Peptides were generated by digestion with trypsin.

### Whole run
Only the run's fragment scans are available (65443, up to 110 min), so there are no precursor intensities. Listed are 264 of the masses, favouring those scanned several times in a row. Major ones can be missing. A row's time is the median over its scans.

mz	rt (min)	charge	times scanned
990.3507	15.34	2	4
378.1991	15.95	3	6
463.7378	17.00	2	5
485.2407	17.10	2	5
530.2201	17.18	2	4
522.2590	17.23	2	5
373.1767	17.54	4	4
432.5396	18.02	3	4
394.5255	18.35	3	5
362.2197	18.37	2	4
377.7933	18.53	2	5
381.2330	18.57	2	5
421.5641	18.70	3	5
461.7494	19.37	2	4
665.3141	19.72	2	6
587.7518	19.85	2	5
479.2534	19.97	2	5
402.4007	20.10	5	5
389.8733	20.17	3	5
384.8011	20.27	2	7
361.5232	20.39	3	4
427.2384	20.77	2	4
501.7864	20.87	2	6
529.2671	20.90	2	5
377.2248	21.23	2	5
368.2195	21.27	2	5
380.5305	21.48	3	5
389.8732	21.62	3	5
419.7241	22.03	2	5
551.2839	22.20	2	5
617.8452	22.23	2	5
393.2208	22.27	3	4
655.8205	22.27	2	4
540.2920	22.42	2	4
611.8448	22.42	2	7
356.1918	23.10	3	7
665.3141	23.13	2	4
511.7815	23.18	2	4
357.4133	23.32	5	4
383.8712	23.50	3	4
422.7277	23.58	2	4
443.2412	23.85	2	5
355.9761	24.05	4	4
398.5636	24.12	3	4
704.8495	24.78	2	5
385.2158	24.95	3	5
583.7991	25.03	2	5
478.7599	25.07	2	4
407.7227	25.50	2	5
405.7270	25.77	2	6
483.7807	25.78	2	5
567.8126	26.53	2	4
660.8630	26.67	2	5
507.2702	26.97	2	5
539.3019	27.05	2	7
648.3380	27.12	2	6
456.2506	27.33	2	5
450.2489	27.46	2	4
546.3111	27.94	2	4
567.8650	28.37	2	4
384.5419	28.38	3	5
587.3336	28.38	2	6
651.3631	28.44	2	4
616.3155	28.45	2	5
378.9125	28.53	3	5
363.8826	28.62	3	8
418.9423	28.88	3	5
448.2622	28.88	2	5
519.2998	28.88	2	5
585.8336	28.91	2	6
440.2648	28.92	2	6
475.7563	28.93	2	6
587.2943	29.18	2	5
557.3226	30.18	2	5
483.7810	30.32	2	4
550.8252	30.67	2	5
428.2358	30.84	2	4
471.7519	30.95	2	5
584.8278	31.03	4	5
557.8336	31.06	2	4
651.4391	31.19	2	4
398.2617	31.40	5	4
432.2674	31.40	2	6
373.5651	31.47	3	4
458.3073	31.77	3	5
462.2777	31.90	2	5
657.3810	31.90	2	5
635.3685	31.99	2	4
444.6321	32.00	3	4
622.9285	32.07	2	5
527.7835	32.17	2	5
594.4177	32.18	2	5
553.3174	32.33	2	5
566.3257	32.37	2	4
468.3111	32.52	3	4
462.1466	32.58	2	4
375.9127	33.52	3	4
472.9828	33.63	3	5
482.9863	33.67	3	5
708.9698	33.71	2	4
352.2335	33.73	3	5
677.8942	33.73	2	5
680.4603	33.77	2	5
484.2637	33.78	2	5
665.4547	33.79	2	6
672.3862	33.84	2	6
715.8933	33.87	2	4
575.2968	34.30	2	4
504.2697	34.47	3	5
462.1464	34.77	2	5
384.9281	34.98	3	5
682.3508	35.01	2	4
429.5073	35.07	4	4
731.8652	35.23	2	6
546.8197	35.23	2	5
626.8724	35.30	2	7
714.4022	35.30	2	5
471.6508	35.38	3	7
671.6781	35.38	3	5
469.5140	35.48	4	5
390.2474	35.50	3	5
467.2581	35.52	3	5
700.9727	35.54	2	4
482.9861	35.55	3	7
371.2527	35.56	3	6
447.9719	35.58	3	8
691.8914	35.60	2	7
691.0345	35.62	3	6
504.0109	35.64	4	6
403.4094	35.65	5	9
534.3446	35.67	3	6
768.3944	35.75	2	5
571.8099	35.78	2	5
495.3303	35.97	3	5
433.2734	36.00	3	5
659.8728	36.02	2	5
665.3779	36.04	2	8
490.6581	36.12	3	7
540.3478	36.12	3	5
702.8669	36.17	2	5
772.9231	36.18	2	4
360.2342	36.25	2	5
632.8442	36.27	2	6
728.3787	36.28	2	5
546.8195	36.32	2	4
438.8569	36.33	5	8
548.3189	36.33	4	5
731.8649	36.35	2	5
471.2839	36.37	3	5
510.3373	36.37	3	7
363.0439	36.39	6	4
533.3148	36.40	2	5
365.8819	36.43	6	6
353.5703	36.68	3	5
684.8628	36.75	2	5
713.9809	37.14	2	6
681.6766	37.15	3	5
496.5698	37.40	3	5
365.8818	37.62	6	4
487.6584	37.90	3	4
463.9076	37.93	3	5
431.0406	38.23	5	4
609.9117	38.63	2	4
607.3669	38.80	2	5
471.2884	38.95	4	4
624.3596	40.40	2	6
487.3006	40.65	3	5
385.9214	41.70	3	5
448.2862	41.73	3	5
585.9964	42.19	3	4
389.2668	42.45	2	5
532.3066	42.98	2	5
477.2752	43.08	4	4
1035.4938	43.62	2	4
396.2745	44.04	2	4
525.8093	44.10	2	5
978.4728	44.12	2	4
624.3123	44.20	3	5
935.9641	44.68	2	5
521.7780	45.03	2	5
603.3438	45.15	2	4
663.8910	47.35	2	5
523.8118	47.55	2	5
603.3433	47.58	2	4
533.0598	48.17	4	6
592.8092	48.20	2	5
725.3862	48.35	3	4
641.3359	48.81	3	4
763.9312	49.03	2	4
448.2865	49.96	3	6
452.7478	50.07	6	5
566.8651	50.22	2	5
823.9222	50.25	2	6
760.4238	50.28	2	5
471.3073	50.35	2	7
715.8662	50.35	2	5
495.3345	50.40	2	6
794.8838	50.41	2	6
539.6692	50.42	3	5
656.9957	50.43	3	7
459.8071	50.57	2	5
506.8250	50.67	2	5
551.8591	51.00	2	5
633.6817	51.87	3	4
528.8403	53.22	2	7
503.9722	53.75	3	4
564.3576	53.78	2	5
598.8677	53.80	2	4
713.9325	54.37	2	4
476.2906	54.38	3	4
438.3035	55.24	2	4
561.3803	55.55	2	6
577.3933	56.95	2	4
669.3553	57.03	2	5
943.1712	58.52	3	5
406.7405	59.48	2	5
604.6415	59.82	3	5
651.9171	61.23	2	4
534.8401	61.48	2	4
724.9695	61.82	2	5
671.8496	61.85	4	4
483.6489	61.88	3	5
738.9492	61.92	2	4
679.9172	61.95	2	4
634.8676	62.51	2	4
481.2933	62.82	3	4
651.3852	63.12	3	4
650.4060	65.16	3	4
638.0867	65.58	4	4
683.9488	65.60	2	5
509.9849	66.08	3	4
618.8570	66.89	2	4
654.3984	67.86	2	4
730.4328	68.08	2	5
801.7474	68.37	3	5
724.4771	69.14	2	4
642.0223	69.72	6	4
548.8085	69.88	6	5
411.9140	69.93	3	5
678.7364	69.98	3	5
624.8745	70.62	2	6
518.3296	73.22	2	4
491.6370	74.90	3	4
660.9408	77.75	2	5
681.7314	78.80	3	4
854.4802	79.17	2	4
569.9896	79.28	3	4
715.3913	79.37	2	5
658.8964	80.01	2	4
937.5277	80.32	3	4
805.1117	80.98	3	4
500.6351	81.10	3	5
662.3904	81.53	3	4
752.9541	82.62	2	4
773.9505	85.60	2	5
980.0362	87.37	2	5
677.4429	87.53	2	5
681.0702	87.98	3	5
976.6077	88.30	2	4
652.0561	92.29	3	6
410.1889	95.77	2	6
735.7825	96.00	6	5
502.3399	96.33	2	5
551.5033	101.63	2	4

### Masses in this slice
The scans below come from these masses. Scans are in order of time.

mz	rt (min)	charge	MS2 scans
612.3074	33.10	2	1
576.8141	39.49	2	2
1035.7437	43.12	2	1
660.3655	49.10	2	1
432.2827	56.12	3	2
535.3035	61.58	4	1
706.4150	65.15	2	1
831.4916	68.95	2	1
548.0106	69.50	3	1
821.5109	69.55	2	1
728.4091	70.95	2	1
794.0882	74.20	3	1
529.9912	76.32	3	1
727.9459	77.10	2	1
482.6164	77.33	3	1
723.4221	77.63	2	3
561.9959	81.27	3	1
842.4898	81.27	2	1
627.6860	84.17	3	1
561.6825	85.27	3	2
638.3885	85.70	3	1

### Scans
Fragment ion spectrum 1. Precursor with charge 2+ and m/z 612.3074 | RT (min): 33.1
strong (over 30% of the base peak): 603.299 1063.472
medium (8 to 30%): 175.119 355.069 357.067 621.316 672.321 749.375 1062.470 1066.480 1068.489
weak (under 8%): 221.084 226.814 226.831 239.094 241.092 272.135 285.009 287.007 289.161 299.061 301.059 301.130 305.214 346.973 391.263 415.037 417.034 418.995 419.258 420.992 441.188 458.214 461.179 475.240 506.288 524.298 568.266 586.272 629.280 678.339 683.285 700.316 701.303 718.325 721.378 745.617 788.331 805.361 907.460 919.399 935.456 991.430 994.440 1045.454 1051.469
Top hit: [TMTpro]-NSN[Deamidated]GAWNR
ID confidence: 99%
Assigned peaks: 175.12 y1, 272.14 y2-NH3, 289.16 y2, 301.13 WN internal, 305.21 cleaved tag, 391.26 a1, 419.26 b1, 458.21 y3-NH3, 475.24 y3, 506.29 b2, 586.27 y5-NH3, 603.30 y5, 621.32 b3, 678.34 b4, 701.30 y6-NH3, 718.33 y6, 721.38 a5, 749.38 b5, 788.33 y7-NH3, 805.36 y7, 907.46 a6, 935.46 b6

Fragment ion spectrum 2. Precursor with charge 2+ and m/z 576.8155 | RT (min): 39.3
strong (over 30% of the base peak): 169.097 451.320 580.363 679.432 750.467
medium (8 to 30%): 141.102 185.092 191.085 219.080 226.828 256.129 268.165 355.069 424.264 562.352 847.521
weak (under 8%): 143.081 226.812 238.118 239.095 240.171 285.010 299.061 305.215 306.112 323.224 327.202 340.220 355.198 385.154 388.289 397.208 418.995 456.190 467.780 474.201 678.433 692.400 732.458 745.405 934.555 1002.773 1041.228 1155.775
Top hit: SMSPAVEK[TMTpro]
ID confidence: 99%
Assigned peaks: 141.10 PA-CO internal, 169.10 PA internal, 185.09 SP internal, 191.09 a2, 219.08 b2, 238.12 SPA-H2O internal, 256.13 SPA internal, 268.17 PAV internal, 305.22 cleaved tag, 306.11 b3, 355.20 SPAV internal, 385.15 b4-H2O, 397.21 PAVE internal, 424.26 y5++, 451.32 y1, 456.19 b5-H2O, 467.78 y6++, 474.20 b5, 562.35 y2-H2O, 580.36 y2, 679.43 y3, 732.46 y4-H2O, 750.47 y4, 847.52 y5, 934.56 y6

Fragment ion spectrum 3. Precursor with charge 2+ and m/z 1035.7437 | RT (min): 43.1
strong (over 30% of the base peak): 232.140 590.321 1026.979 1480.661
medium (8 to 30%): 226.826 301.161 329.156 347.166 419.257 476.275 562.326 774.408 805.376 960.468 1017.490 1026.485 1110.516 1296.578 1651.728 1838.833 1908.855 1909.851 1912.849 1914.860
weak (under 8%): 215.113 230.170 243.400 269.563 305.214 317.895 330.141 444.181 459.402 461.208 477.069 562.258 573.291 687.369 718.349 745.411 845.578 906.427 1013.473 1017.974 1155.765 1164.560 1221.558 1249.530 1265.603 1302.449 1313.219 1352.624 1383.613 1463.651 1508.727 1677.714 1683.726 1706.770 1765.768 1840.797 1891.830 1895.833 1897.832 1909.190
Top hit: none found

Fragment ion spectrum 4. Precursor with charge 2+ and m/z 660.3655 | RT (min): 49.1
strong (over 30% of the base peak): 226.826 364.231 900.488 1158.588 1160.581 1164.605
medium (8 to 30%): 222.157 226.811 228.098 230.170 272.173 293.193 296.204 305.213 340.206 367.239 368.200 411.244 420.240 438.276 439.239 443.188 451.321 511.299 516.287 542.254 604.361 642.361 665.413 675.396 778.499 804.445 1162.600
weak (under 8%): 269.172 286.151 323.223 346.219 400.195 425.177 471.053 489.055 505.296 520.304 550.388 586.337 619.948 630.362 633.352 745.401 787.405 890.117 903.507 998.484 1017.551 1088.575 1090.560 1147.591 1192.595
Top hit: [TMTpro]-DLAAEVNAGR
ID confidence: 99%
Assigned peaks: 286.15 y3-NH3, 305.21 cleaved tag, 400.20 y4-NH3, 420.24 b1, 516.29 y5, 604.36 b3, 675.40 b4, 787.41 y8, 804.45 b5, 900.49 y9, 903.51 b6, 1017.55 b7

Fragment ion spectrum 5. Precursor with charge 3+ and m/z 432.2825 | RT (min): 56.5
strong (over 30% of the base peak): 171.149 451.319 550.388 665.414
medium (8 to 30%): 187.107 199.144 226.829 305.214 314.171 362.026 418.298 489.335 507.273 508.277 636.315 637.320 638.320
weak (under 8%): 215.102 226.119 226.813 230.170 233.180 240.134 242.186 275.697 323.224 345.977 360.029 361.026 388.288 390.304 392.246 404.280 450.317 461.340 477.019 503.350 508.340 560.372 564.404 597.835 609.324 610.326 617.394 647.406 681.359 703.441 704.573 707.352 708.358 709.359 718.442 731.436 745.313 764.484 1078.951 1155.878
Top hit: [TMTpro]-LAAGNLK[TMTpro]
ID confidence: 98%
Assigned peaks: 305.21 cleaved tag, 390.30 a1, 418.30 b1, 451.32 y1, 461.34 a2, 489.34 b2, 560.37 b3, 564.40 y2, 617.39 b4, 703.44 a5, 718.44 y4-NH3, 731.44 b5

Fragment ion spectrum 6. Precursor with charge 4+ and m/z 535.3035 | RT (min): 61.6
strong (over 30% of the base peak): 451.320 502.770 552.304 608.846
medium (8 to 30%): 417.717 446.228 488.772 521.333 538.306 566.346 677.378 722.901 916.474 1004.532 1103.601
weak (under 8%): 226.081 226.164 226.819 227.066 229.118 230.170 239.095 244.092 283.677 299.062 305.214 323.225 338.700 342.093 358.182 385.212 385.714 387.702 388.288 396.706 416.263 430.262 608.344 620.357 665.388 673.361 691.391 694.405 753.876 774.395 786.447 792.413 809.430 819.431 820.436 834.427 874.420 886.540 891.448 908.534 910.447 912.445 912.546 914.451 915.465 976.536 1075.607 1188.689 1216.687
Top hit: [TMTpro]-REEDGIVLIDQDK[TMTpro]
ID confidence: 99%
Assigned peaks: 226.16 y1++, 229.12 ID internal, 244.09 DQ internal, 283.68 y2++, 305.21 cleaved tag, 338.70 y3-H2O++, 396.71 y4-NH3++, 417.72 b4++, 446.23 b5++, 451.32 y1, 502.77 b6++, 552.30 b7++, 566.35 y2, 608.85 b8++, 665.39 b9++, 677.38 y3-NH3, 694.41 y3, 722.90 b10++, 809.43 y4, 834.43 b4, 874.42 b5-NH3, 891.45 b5, 976.54 a6, 1004.53 b6, 1075.61 a7, 1103.60 b7, 1188.69 a8, 1216.69 b8

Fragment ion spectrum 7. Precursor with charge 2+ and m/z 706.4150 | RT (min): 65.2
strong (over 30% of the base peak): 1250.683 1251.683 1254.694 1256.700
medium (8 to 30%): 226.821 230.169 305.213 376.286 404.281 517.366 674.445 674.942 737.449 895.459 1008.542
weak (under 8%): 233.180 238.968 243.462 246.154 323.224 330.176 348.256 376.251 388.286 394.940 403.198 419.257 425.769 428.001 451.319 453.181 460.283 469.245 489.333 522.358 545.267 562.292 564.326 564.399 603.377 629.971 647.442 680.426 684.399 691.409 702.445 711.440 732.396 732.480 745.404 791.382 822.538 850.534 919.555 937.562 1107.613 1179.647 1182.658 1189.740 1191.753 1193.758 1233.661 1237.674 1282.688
Top hit: [TMTpro]-VLYGLSQTAR
ID confidence: 99%
Assigned peaks: 246.15 y2, 305.21 cleaved tag, 330.18 y3-NH3, 376.29 a1, 404.28 b1, 517.37 b2, 545.27 y5-NH3, 562.29 y5, 680.43 b3, 732.40 y7, 737.45 b4, 822.54 a5, 850.53 b5, 895.46 y8, 919.56 b6-H2O, 937.56 b6, 1008.54 y9

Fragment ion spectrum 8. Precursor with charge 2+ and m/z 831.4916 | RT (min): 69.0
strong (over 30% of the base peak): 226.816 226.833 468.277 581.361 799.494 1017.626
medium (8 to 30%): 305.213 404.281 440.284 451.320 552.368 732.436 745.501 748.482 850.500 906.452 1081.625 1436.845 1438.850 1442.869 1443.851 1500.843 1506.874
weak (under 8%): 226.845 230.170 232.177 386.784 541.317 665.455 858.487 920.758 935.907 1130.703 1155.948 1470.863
Top hit: [TMTpro]-YLPTAM[Oxidation]LTK[TMTpro]
ID confidence: 99%
Assigned peaks: 305.21 cleaved tag, 440.28 a1, 451.32 y1, 468.28 b1, 541.32 y7++, 552.37 y2, 581.36 b2, 665.46 y3, 799.49 precursor-CH4SO++, 850.50 b5, 1017.63 y7-CH4SO, 1081.63 y7, 1130.70 y8-CH4SO

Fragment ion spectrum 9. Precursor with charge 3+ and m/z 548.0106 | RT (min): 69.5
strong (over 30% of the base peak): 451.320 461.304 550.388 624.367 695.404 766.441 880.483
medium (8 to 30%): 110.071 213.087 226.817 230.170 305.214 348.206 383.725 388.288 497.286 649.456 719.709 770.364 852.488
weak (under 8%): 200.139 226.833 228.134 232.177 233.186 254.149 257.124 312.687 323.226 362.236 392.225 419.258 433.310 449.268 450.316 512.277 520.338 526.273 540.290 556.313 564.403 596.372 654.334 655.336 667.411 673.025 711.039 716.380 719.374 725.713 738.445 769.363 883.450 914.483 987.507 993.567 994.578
Top hit: [TMTpro]-GVYAANLVVK[TMTpro]
ID confidence: 99%
Assigned peaks: 200.14 NL-CO internal, 228.13 NL internal, 257.12 AAN internal, 305.21 cleaved tag, 362.24 b1, 433.31 a2, 451.32 y1, 461.30 b2, 550.39 y2, 596.37 a3, 624.37 b3, 649.46 y3, 667.41 a4, 695.40 b4, 738.45 a5, 766.44 b5, 852.49 a6, 880.48 b6, 993.57 b7

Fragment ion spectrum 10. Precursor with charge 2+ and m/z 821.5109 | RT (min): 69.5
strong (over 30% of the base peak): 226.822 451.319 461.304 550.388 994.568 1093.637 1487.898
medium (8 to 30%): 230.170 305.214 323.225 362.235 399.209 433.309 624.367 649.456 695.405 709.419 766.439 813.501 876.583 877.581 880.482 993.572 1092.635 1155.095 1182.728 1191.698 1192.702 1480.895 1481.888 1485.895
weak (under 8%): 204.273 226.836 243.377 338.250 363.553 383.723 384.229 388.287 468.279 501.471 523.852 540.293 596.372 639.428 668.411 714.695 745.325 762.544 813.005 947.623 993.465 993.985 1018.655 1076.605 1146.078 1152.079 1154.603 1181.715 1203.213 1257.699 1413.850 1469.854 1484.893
The same neutral mass as scan 9, at another charge and at about the same time. Recurring here: scan 9's b3, b4, b5, b6, b7, y1, y2 and y3.
Top hit: [TMTpro]-GVYAANLVVK[TMTpro]
ID confidence: 99%
Assigned peaks: 305.21 cleaved tag, 362.24 b1, 433.31 a2, 451.32 y1, 461.30 b2, 550.39 y2, 596.37 a3, 624.37 b3, 649.46 y3, 695.41 b4, 762.54 y4, 766.44 b5, 813.01 precursor-NH3++, 813.50 precursor-NH3++ isotope, 876.58 y5, 877.58 y5 isotope, 880.48 b6, 947.62 y6, 993.57 b7, 1018.66 y7, 1092.64 b8, 1181.72 y8, 1191.70 b9

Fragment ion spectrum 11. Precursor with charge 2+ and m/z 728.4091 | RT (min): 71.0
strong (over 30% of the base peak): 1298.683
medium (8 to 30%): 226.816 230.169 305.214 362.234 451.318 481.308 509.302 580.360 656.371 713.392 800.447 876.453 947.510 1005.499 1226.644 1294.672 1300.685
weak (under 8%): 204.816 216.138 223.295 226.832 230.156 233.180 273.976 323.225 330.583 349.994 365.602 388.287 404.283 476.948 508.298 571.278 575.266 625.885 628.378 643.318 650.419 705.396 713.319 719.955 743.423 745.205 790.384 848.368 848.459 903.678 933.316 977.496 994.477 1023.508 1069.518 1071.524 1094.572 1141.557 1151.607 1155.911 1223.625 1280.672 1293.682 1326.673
Top hit: [TMTpro]-GFFGYEK[TMTpro]
ID confidence: 99%
Assigned peaks: 305.21 cleaved tag, 362.23 b1, 451.32 y1, 481.31 a2, 509.30 b2, 580.36 y2, 628.38 a3, 656.37 b3, 713.39 b4, 743.42 y3, 800.45 y4, 848.46 a5, 876.45 b5, 947.51 y5, 977.50 a6, 1005.50 b6, 1094.57 y6

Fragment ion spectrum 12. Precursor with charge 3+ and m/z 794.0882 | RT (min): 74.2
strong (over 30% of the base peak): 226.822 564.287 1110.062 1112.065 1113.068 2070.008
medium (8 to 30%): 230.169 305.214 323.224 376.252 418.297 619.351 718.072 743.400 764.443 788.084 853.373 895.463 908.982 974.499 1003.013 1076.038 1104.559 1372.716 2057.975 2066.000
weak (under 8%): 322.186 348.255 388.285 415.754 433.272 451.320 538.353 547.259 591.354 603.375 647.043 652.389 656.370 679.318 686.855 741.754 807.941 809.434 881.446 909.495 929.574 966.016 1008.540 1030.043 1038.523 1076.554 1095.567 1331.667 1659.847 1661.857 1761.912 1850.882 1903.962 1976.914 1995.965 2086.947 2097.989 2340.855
Top hit: [TMTpro]-AGWFELSK[TMTpro]SSDNQFR
ID confidence: 99%
Assigned peaks: 305.21 cleaved tag, 322.19 y2, 348.26 a1, 376.25 b1, 433.27 b2, 547.26 y4-NH3, 564.29 y4, 591.35 a3, 619.35 b3, 679.32 y5, 686.86 y9++, 743.40 y10++, 764.44 b8++, 788.08 precursor-H2O+++, 853.37 y7, 881.45 y12++, 895.46 b5, 908.98 b11++, 966.02 b12++, 974.50 y13++, 1003.01 y14++, 1008.54 b6, 1030.04 b13++, 1095.57 b7, 1372.72 y9, 1761.91 y12

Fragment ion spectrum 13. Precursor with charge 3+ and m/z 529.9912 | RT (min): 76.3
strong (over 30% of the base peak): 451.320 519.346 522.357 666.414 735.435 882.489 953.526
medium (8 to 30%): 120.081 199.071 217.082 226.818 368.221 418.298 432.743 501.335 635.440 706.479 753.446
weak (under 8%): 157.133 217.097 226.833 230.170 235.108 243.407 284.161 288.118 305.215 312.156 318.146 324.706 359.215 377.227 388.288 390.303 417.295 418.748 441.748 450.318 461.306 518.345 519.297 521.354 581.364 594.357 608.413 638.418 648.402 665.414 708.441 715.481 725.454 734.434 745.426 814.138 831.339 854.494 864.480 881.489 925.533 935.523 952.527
Top hit: [TMTpro]-LTFSEALAK[TMTpro]
ID confidence: 99%
Assigned peaks: 120.08 imm F, 199.07 SE-H2O internal, 217.08 SE internal, 217.10 FS-H2O internal, 235.11 FS internal, 288.12 SEA internal, 305.22 cleaved tag, 390.30 a1, 418.30 b1, 451.32 y1, 501.34 b2-H2O, 519.35 b2, 522.36 y2, 635.44 y3, 638.42 a3, 648.40 b3-H2O, 666.41 b3, 706.48 y4, 725.45 a4, 735.44 b4-H2O, 753.45 b4, 854.49 a5, 864.48 b5-H2O, 882.49 b5, 925.53 a6, 935.52 b6-H2O, 953.53 b6

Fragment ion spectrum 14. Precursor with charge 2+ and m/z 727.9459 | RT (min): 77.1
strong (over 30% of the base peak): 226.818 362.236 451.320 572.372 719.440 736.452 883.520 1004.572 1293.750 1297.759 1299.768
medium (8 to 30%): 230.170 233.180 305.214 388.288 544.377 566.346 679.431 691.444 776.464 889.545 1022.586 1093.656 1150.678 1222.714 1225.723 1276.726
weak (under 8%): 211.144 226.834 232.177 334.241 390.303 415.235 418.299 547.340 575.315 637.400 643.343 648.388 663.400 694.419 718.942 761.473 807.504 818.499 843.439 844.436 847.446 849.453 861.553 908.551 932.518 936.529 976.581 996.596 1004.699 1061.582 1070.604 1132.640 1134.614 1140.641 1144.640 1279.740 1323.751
Top hit: [TMTpro]-GPLFGLDK[TMTpro]
ID confidence: 99%
Assigned peaks: 211.14 PL internal, 305.21 cleaved tag, 334.24 a1, 362.24 b1, 415.24 PLFG internal, 451.32 y1, 544.38 a3, 566.35 y2, 572.37 b3, 643.34 PLFGLD internal, 679.43 y3, 691.44 a4, 718.94 precursor-H2O++, 719.44 b4, 736.45 y4, 776.46 b5, 861.55 a6, 883.52 y5, 889.55 b6, 976.58 a7, 996.60 y6, 1004.57 b7, 1093.66 y7

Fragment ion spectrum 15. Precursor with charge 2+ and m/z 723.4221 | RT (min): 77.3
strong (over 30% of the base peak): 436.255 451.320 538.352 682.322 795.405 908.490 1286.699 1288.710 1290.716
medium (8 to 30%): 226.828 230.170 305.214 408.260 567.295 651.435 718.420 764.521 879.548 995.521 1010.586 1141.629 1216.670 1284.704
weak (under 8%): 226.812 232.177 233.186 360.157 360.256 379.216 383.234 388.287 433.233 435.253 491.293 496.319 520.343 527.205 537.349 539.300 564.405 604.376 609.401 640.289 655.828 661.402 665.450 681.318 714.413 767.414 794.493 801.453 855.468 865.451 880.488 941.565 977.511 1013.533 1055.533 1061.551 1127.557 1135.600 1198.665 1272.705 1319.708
Top hit: [TMTpro]-MMDLISK[TMTpro]
ID confidence: 99%
Assigned peaks: 305.21 cleaved tag, 360.16 MDL internal, 408.26 a1, 436.26 b1, 451.32 y1, 520.34 y2-H2O, 538.35 y2, 539.30 a2, 567.30 b2, 651.44 y3, 682.32 b3, 714.41 precursor-H2O++, 764.52 y4, 767.41 a4, 795.41 b4, 879.55 y5, 908.49 b5, 977.51 b6-H2O, 995.52 b6, 1010.59 y6

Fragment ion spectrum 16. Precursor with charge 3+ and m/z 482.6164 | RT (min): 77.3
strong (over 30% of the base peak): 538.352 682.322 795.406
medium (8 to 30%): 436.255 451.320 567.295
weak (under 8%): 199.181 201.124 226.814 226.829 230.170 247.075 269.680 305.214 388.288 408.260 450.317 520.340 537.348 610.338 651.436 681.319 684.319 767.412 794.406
Same neutral mass as scan 15, at another charge and at about the same time. Recurring here: scan 15's b1, b2, b3, b4, y1, y2 and y3.
Top hit: [TMTpro]-MMDLISK[TMTpro]
ID confidence: 99%
Assigned peaks: 201.12 IS internal, 247.08 MD internal, 269.68 y2++, 305.21 cleaved tag, 408.26 a1, 436.26 b1, 451.32 y1, 520.34 y2-H2O, 538.35 y2, 567.30 b2, 651.44 y3, 682.32 b3, 767.41 a4, 795.41 b4

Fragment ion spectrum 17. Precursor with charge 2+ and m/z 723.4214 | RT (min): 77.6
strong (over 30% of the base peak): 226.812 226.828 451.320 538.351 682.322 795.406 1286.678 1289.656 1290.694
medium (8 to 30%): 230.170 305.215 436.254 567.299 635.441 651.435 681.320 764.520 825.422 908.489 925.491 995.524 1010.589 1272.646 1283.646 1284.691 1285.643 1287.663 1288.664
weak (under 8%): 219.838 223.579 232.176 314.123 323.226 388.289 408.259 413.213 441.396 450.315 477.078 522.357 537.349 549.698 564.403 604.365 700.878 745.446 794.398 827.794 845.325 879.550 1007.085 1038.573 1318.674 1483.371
The same neutral mass as scan 16, in a different charge state and at about the same time. The peaks in common include that scan's b1, b2, b3, b4, y1, y2 and y3.
Top hit: [TMTpro]-MMDLISK[TMTpro]
ID confidence: 99%
Assigned peaks: 305.22 cleaved tag, 408.26 a1, 436.25 b1, 451.32 y1, 538.35 y2, 567.30 b2, 651.44 y3, 682.32 b3, 764.52 y4, 795.41 b4, 879.55 y5, 908.49 b5, 995.52 b6, 1010.59 y6

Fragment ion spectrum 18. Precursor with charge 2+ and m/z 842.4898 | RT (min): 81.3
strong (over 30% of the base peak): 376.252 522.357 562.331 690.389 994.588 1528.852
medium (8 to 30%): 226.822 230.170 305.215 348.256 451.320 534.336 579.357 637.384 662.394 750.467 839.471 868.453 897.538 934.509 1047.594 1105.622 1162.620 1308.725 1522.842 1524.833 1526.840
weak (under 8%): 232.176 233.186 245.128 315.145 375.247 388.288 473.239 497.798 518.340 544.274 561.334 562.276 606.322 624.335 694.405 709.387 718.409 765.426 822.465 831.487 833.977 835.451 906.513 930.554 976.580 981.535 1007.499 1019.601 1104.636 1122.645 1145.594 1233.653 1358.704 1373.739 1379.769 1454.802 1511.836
Top hit: [TMTpro]-AWQPFLDAK[TMTpro]
ID confidence: 99%
Assigned peaks: 245.13 PF internal, 305.22 cleaved tag, 315.15 WQ internal, 348.26 a1, 376.25 b1, 451.32 y1, 473.24 PFLD internal, 497.80 y6++, 522.36 y2, 534.34 a2, 544.27 PFLDA internal, 562.33 b2, 637.38 y3, 662.39 a3, 690.39 b3, 750.47 y4, 833.98 precursor-NH3++, 897.54 y5, 906.51 a5, 934.51 b5, 976.58 y6-H2O, 994.59 y6, 1019.60 a6, 1047.59 b6, 1104.64 y7-H2O, 1105.62 y7-NH3, 1122.65 y7, 1145.59 b7-NH3, 1162.62 b7, 1233.65 b8, 1308.73 y8

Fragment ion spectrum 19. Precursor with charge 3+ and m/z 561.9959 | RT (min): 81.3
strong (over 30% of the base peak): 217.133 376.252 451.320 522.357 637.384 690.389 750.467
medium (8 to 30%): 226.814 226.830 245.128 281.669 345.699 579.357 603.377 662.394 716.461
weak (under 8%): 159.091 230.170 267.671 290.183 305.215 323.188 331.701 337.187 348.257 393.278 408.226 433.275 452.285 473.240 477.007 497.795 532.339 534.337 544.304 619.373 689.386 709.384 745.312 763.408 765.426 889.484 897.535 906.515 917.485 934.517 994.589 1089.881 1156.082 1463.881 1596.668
The same neutral mass as scan 18, at another charge and at about the same time. Recurring here: scan 18's b5, y1, y2, y3, y4, y5, y6 and y6++.
Top hit: [TMTpro]-AWQPFLDAK[TMTpro]
ID confidence: 99%
Assigned peaks: 159.09 imm W, 217.13 PF-CO internal, 245.13 PF internal, 305.22 cleaved tag, 348.26 a1, 376.25 b1, 451.32 y1, 473.24 PFLD internal, 497.80 y6++, 522.36 y2, 534.34 a2, 619.37 y3-H2O, 637.38 y3, 662.39 a3, 690.39 b3, 750.47 y4, 897.54 y5, 906.52 a5, 917.49 b5-NH3, 934.52 b5, 994.59 y6

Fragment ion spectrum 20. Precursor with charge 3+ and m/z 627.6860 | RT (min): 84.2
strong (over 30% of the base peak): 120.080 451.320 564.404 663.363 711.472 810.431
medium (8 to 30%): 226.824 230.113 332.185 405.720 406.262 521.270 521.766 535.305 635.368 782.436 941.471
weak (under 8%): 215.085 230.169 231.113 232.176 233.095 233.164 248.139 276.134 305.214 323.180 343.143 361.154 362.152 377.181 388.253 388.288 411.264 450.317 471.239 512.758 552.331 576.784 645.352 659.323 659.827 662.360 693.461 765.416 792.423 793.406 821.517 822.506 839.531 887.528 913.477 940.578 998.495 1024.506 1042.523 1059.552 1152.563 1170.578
Top hit: [TMTpro]-TEQFMTQFLK[TMTpro]
ID confidence: 99%
Assigned peaks: 120.08 imm F, 215.09 MT-H2O internal, 230.11 TQ internal, 233.10 MT internal, 248.14 QF-CO internal, 276.13 QF internal, 305.21 cleaved tag, 343.14 MTQ-H2O internal, 361.15 MTQ internal, 377.18 TQF internal, 406.26 b1, 451.32 y1, 535.31 b2, 564.40 y2, 635.37 a3, 645.35 b3-H2O, 663.36 b3, 693.46 y3-H2O, 711.47 y3, 782.44 a4, 792.42 b4-H2O, 793.41 b4-NH3, 810.43 b4, 821.52 y4-H2O, 822.51 y4-NH3, 839.53 y4, 913.48 a5, 940.58 y5, 941.47 b5, 1024.51 b6-H2O, 1042.52 b6, 1152.56 b7-H2O, 1170.58 b7

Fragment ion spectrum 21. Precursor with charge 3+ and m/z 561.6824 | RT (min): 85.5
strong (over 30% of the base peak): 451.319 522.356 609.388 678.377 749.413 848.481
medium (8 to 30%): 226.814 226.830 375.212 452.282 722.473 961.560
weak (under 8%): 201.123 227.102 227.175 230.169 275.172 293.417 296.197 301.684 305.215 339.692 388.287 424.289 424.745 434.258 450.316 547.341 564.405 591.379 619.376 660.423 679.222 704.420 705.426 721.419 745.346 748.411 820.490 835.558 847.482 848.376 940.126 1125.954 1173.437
Top hit: [TMTpro]-FPEAVLLSAK[TMTpro]
ID confidence: 99%
Assigned peaks: 201.12 LS internal, 227.10 PE internal, 227.18 LL internal, 305.22 cleaved tag, 424.29 a1, 451.32 y1, 452.28 b1, 522.36 y2, 591.38 y3-H2O, 609.39 y3, 678.38 b3, 721.42 a4, 722.47 y4, 749.41 b4, 820.49 a5, 835.56 y5, 848.48 b5, 961.56 b6

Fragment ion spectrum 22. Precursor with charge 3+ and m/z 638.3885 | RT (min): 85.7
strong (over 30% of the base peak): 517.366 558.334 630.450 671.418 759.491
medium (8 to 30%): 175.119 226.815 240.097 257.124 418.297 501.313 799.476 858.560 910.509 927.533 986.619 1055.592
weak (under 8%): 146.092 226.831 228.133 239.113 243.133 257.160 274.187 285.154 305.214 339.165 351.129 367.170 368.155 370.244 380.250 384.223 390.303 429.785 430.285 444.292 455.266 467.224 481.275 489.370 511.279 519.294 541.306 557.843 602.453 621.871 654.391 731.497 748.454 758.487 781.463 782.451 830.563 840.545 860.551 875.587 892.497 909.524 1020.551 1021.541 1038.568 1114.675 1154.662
Top hit: [TMTpro]-LVLEVQQQLGGGIVR
ID confidence: 99%
Assigned peaks: 175.12 y1, 228.13 VQ internal, 243.13 LE internal, 257.12 QQ internal, 257.16 y2-NH3, 274.19 y2, 285.15 LGGG internal, 305.21 cleaved tag, 370.24 y3-NH3, 390.30 a1, 418.30 b1, 444.29 y4, 489.37 a2, 501.31 y5, 517.37 b2, 541.31 y6-NH3, 558.33 y6, 602.45 a3, 630.45 b3, 654.39 y7-NH3, 671.42 y7, 731.50 a4, 759.49 b4, 782.45 y8-NH3, 799.48 y8, 830.56 a5, 840.55 b5-H2O, 858.56 b5, 910.51 y9-NH3, 927.53 y9, 986.62 b6, 1038.57 y10-NH3, 1055.59 y10, 1114.68 b7, 1154.66 y11

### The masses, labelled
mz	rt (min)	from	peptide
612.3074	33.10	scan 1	[TMTpro]-NSN[Deamidated]GAWNR
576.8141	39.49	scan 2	SMSPAVEK[TMTpro]
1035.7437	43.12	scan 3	unknown
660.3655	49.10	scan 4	[TMTpro]-DLAAEVNAGR
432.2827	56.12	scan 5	[TMTpro]-LAAGNLK[TMTpro]
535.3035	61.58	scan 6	[TMTpro]-REEDGIVLIDQDK[TMTpro]
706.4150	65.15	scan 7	[TMTpro]-VLYGLSQTAR
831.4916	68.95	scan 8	[TMTpro]-YLPTAM[Oxidation]LTK[TMTpro]
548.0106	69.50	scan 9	[TMTpro]-GVYAANLVVK[TMTpro]
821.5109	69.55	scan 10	[TMTpro]-GVYAANLVVK[TMTpro]
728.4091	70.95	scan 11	[TMTpro]-GFFGYEK[TMTpro]
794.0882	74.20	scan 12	[TMTpro]-AGWFELSK[TMTpro]SSDNQFR
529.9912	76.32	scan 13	[TMTpro]-LTFSEALAK[TMTpro]
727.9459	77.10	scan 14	[TMTpro]-GPLFGLDK[TMTpro]
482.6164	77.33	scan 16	[TMTpro]-MMDLISK[TMTpro]
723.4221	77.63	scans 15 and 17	[TMTpro]-MMDLISK[TMTpro]
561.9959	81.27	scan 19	[TMTpro]-AWQPFLDAK[TMTpro]
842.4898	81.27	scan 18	[TMTpro]-AWQPFLDAK[TMTpro]
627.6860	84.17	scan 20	[TMTpro]-TEQFMTQFLK[TMTpro]
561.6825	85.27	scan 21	[TMTpro]-FPEAVLLSAK[TMTpro]
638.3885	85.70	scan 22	[TMTpro]-LVLEVQQQLGGGIVR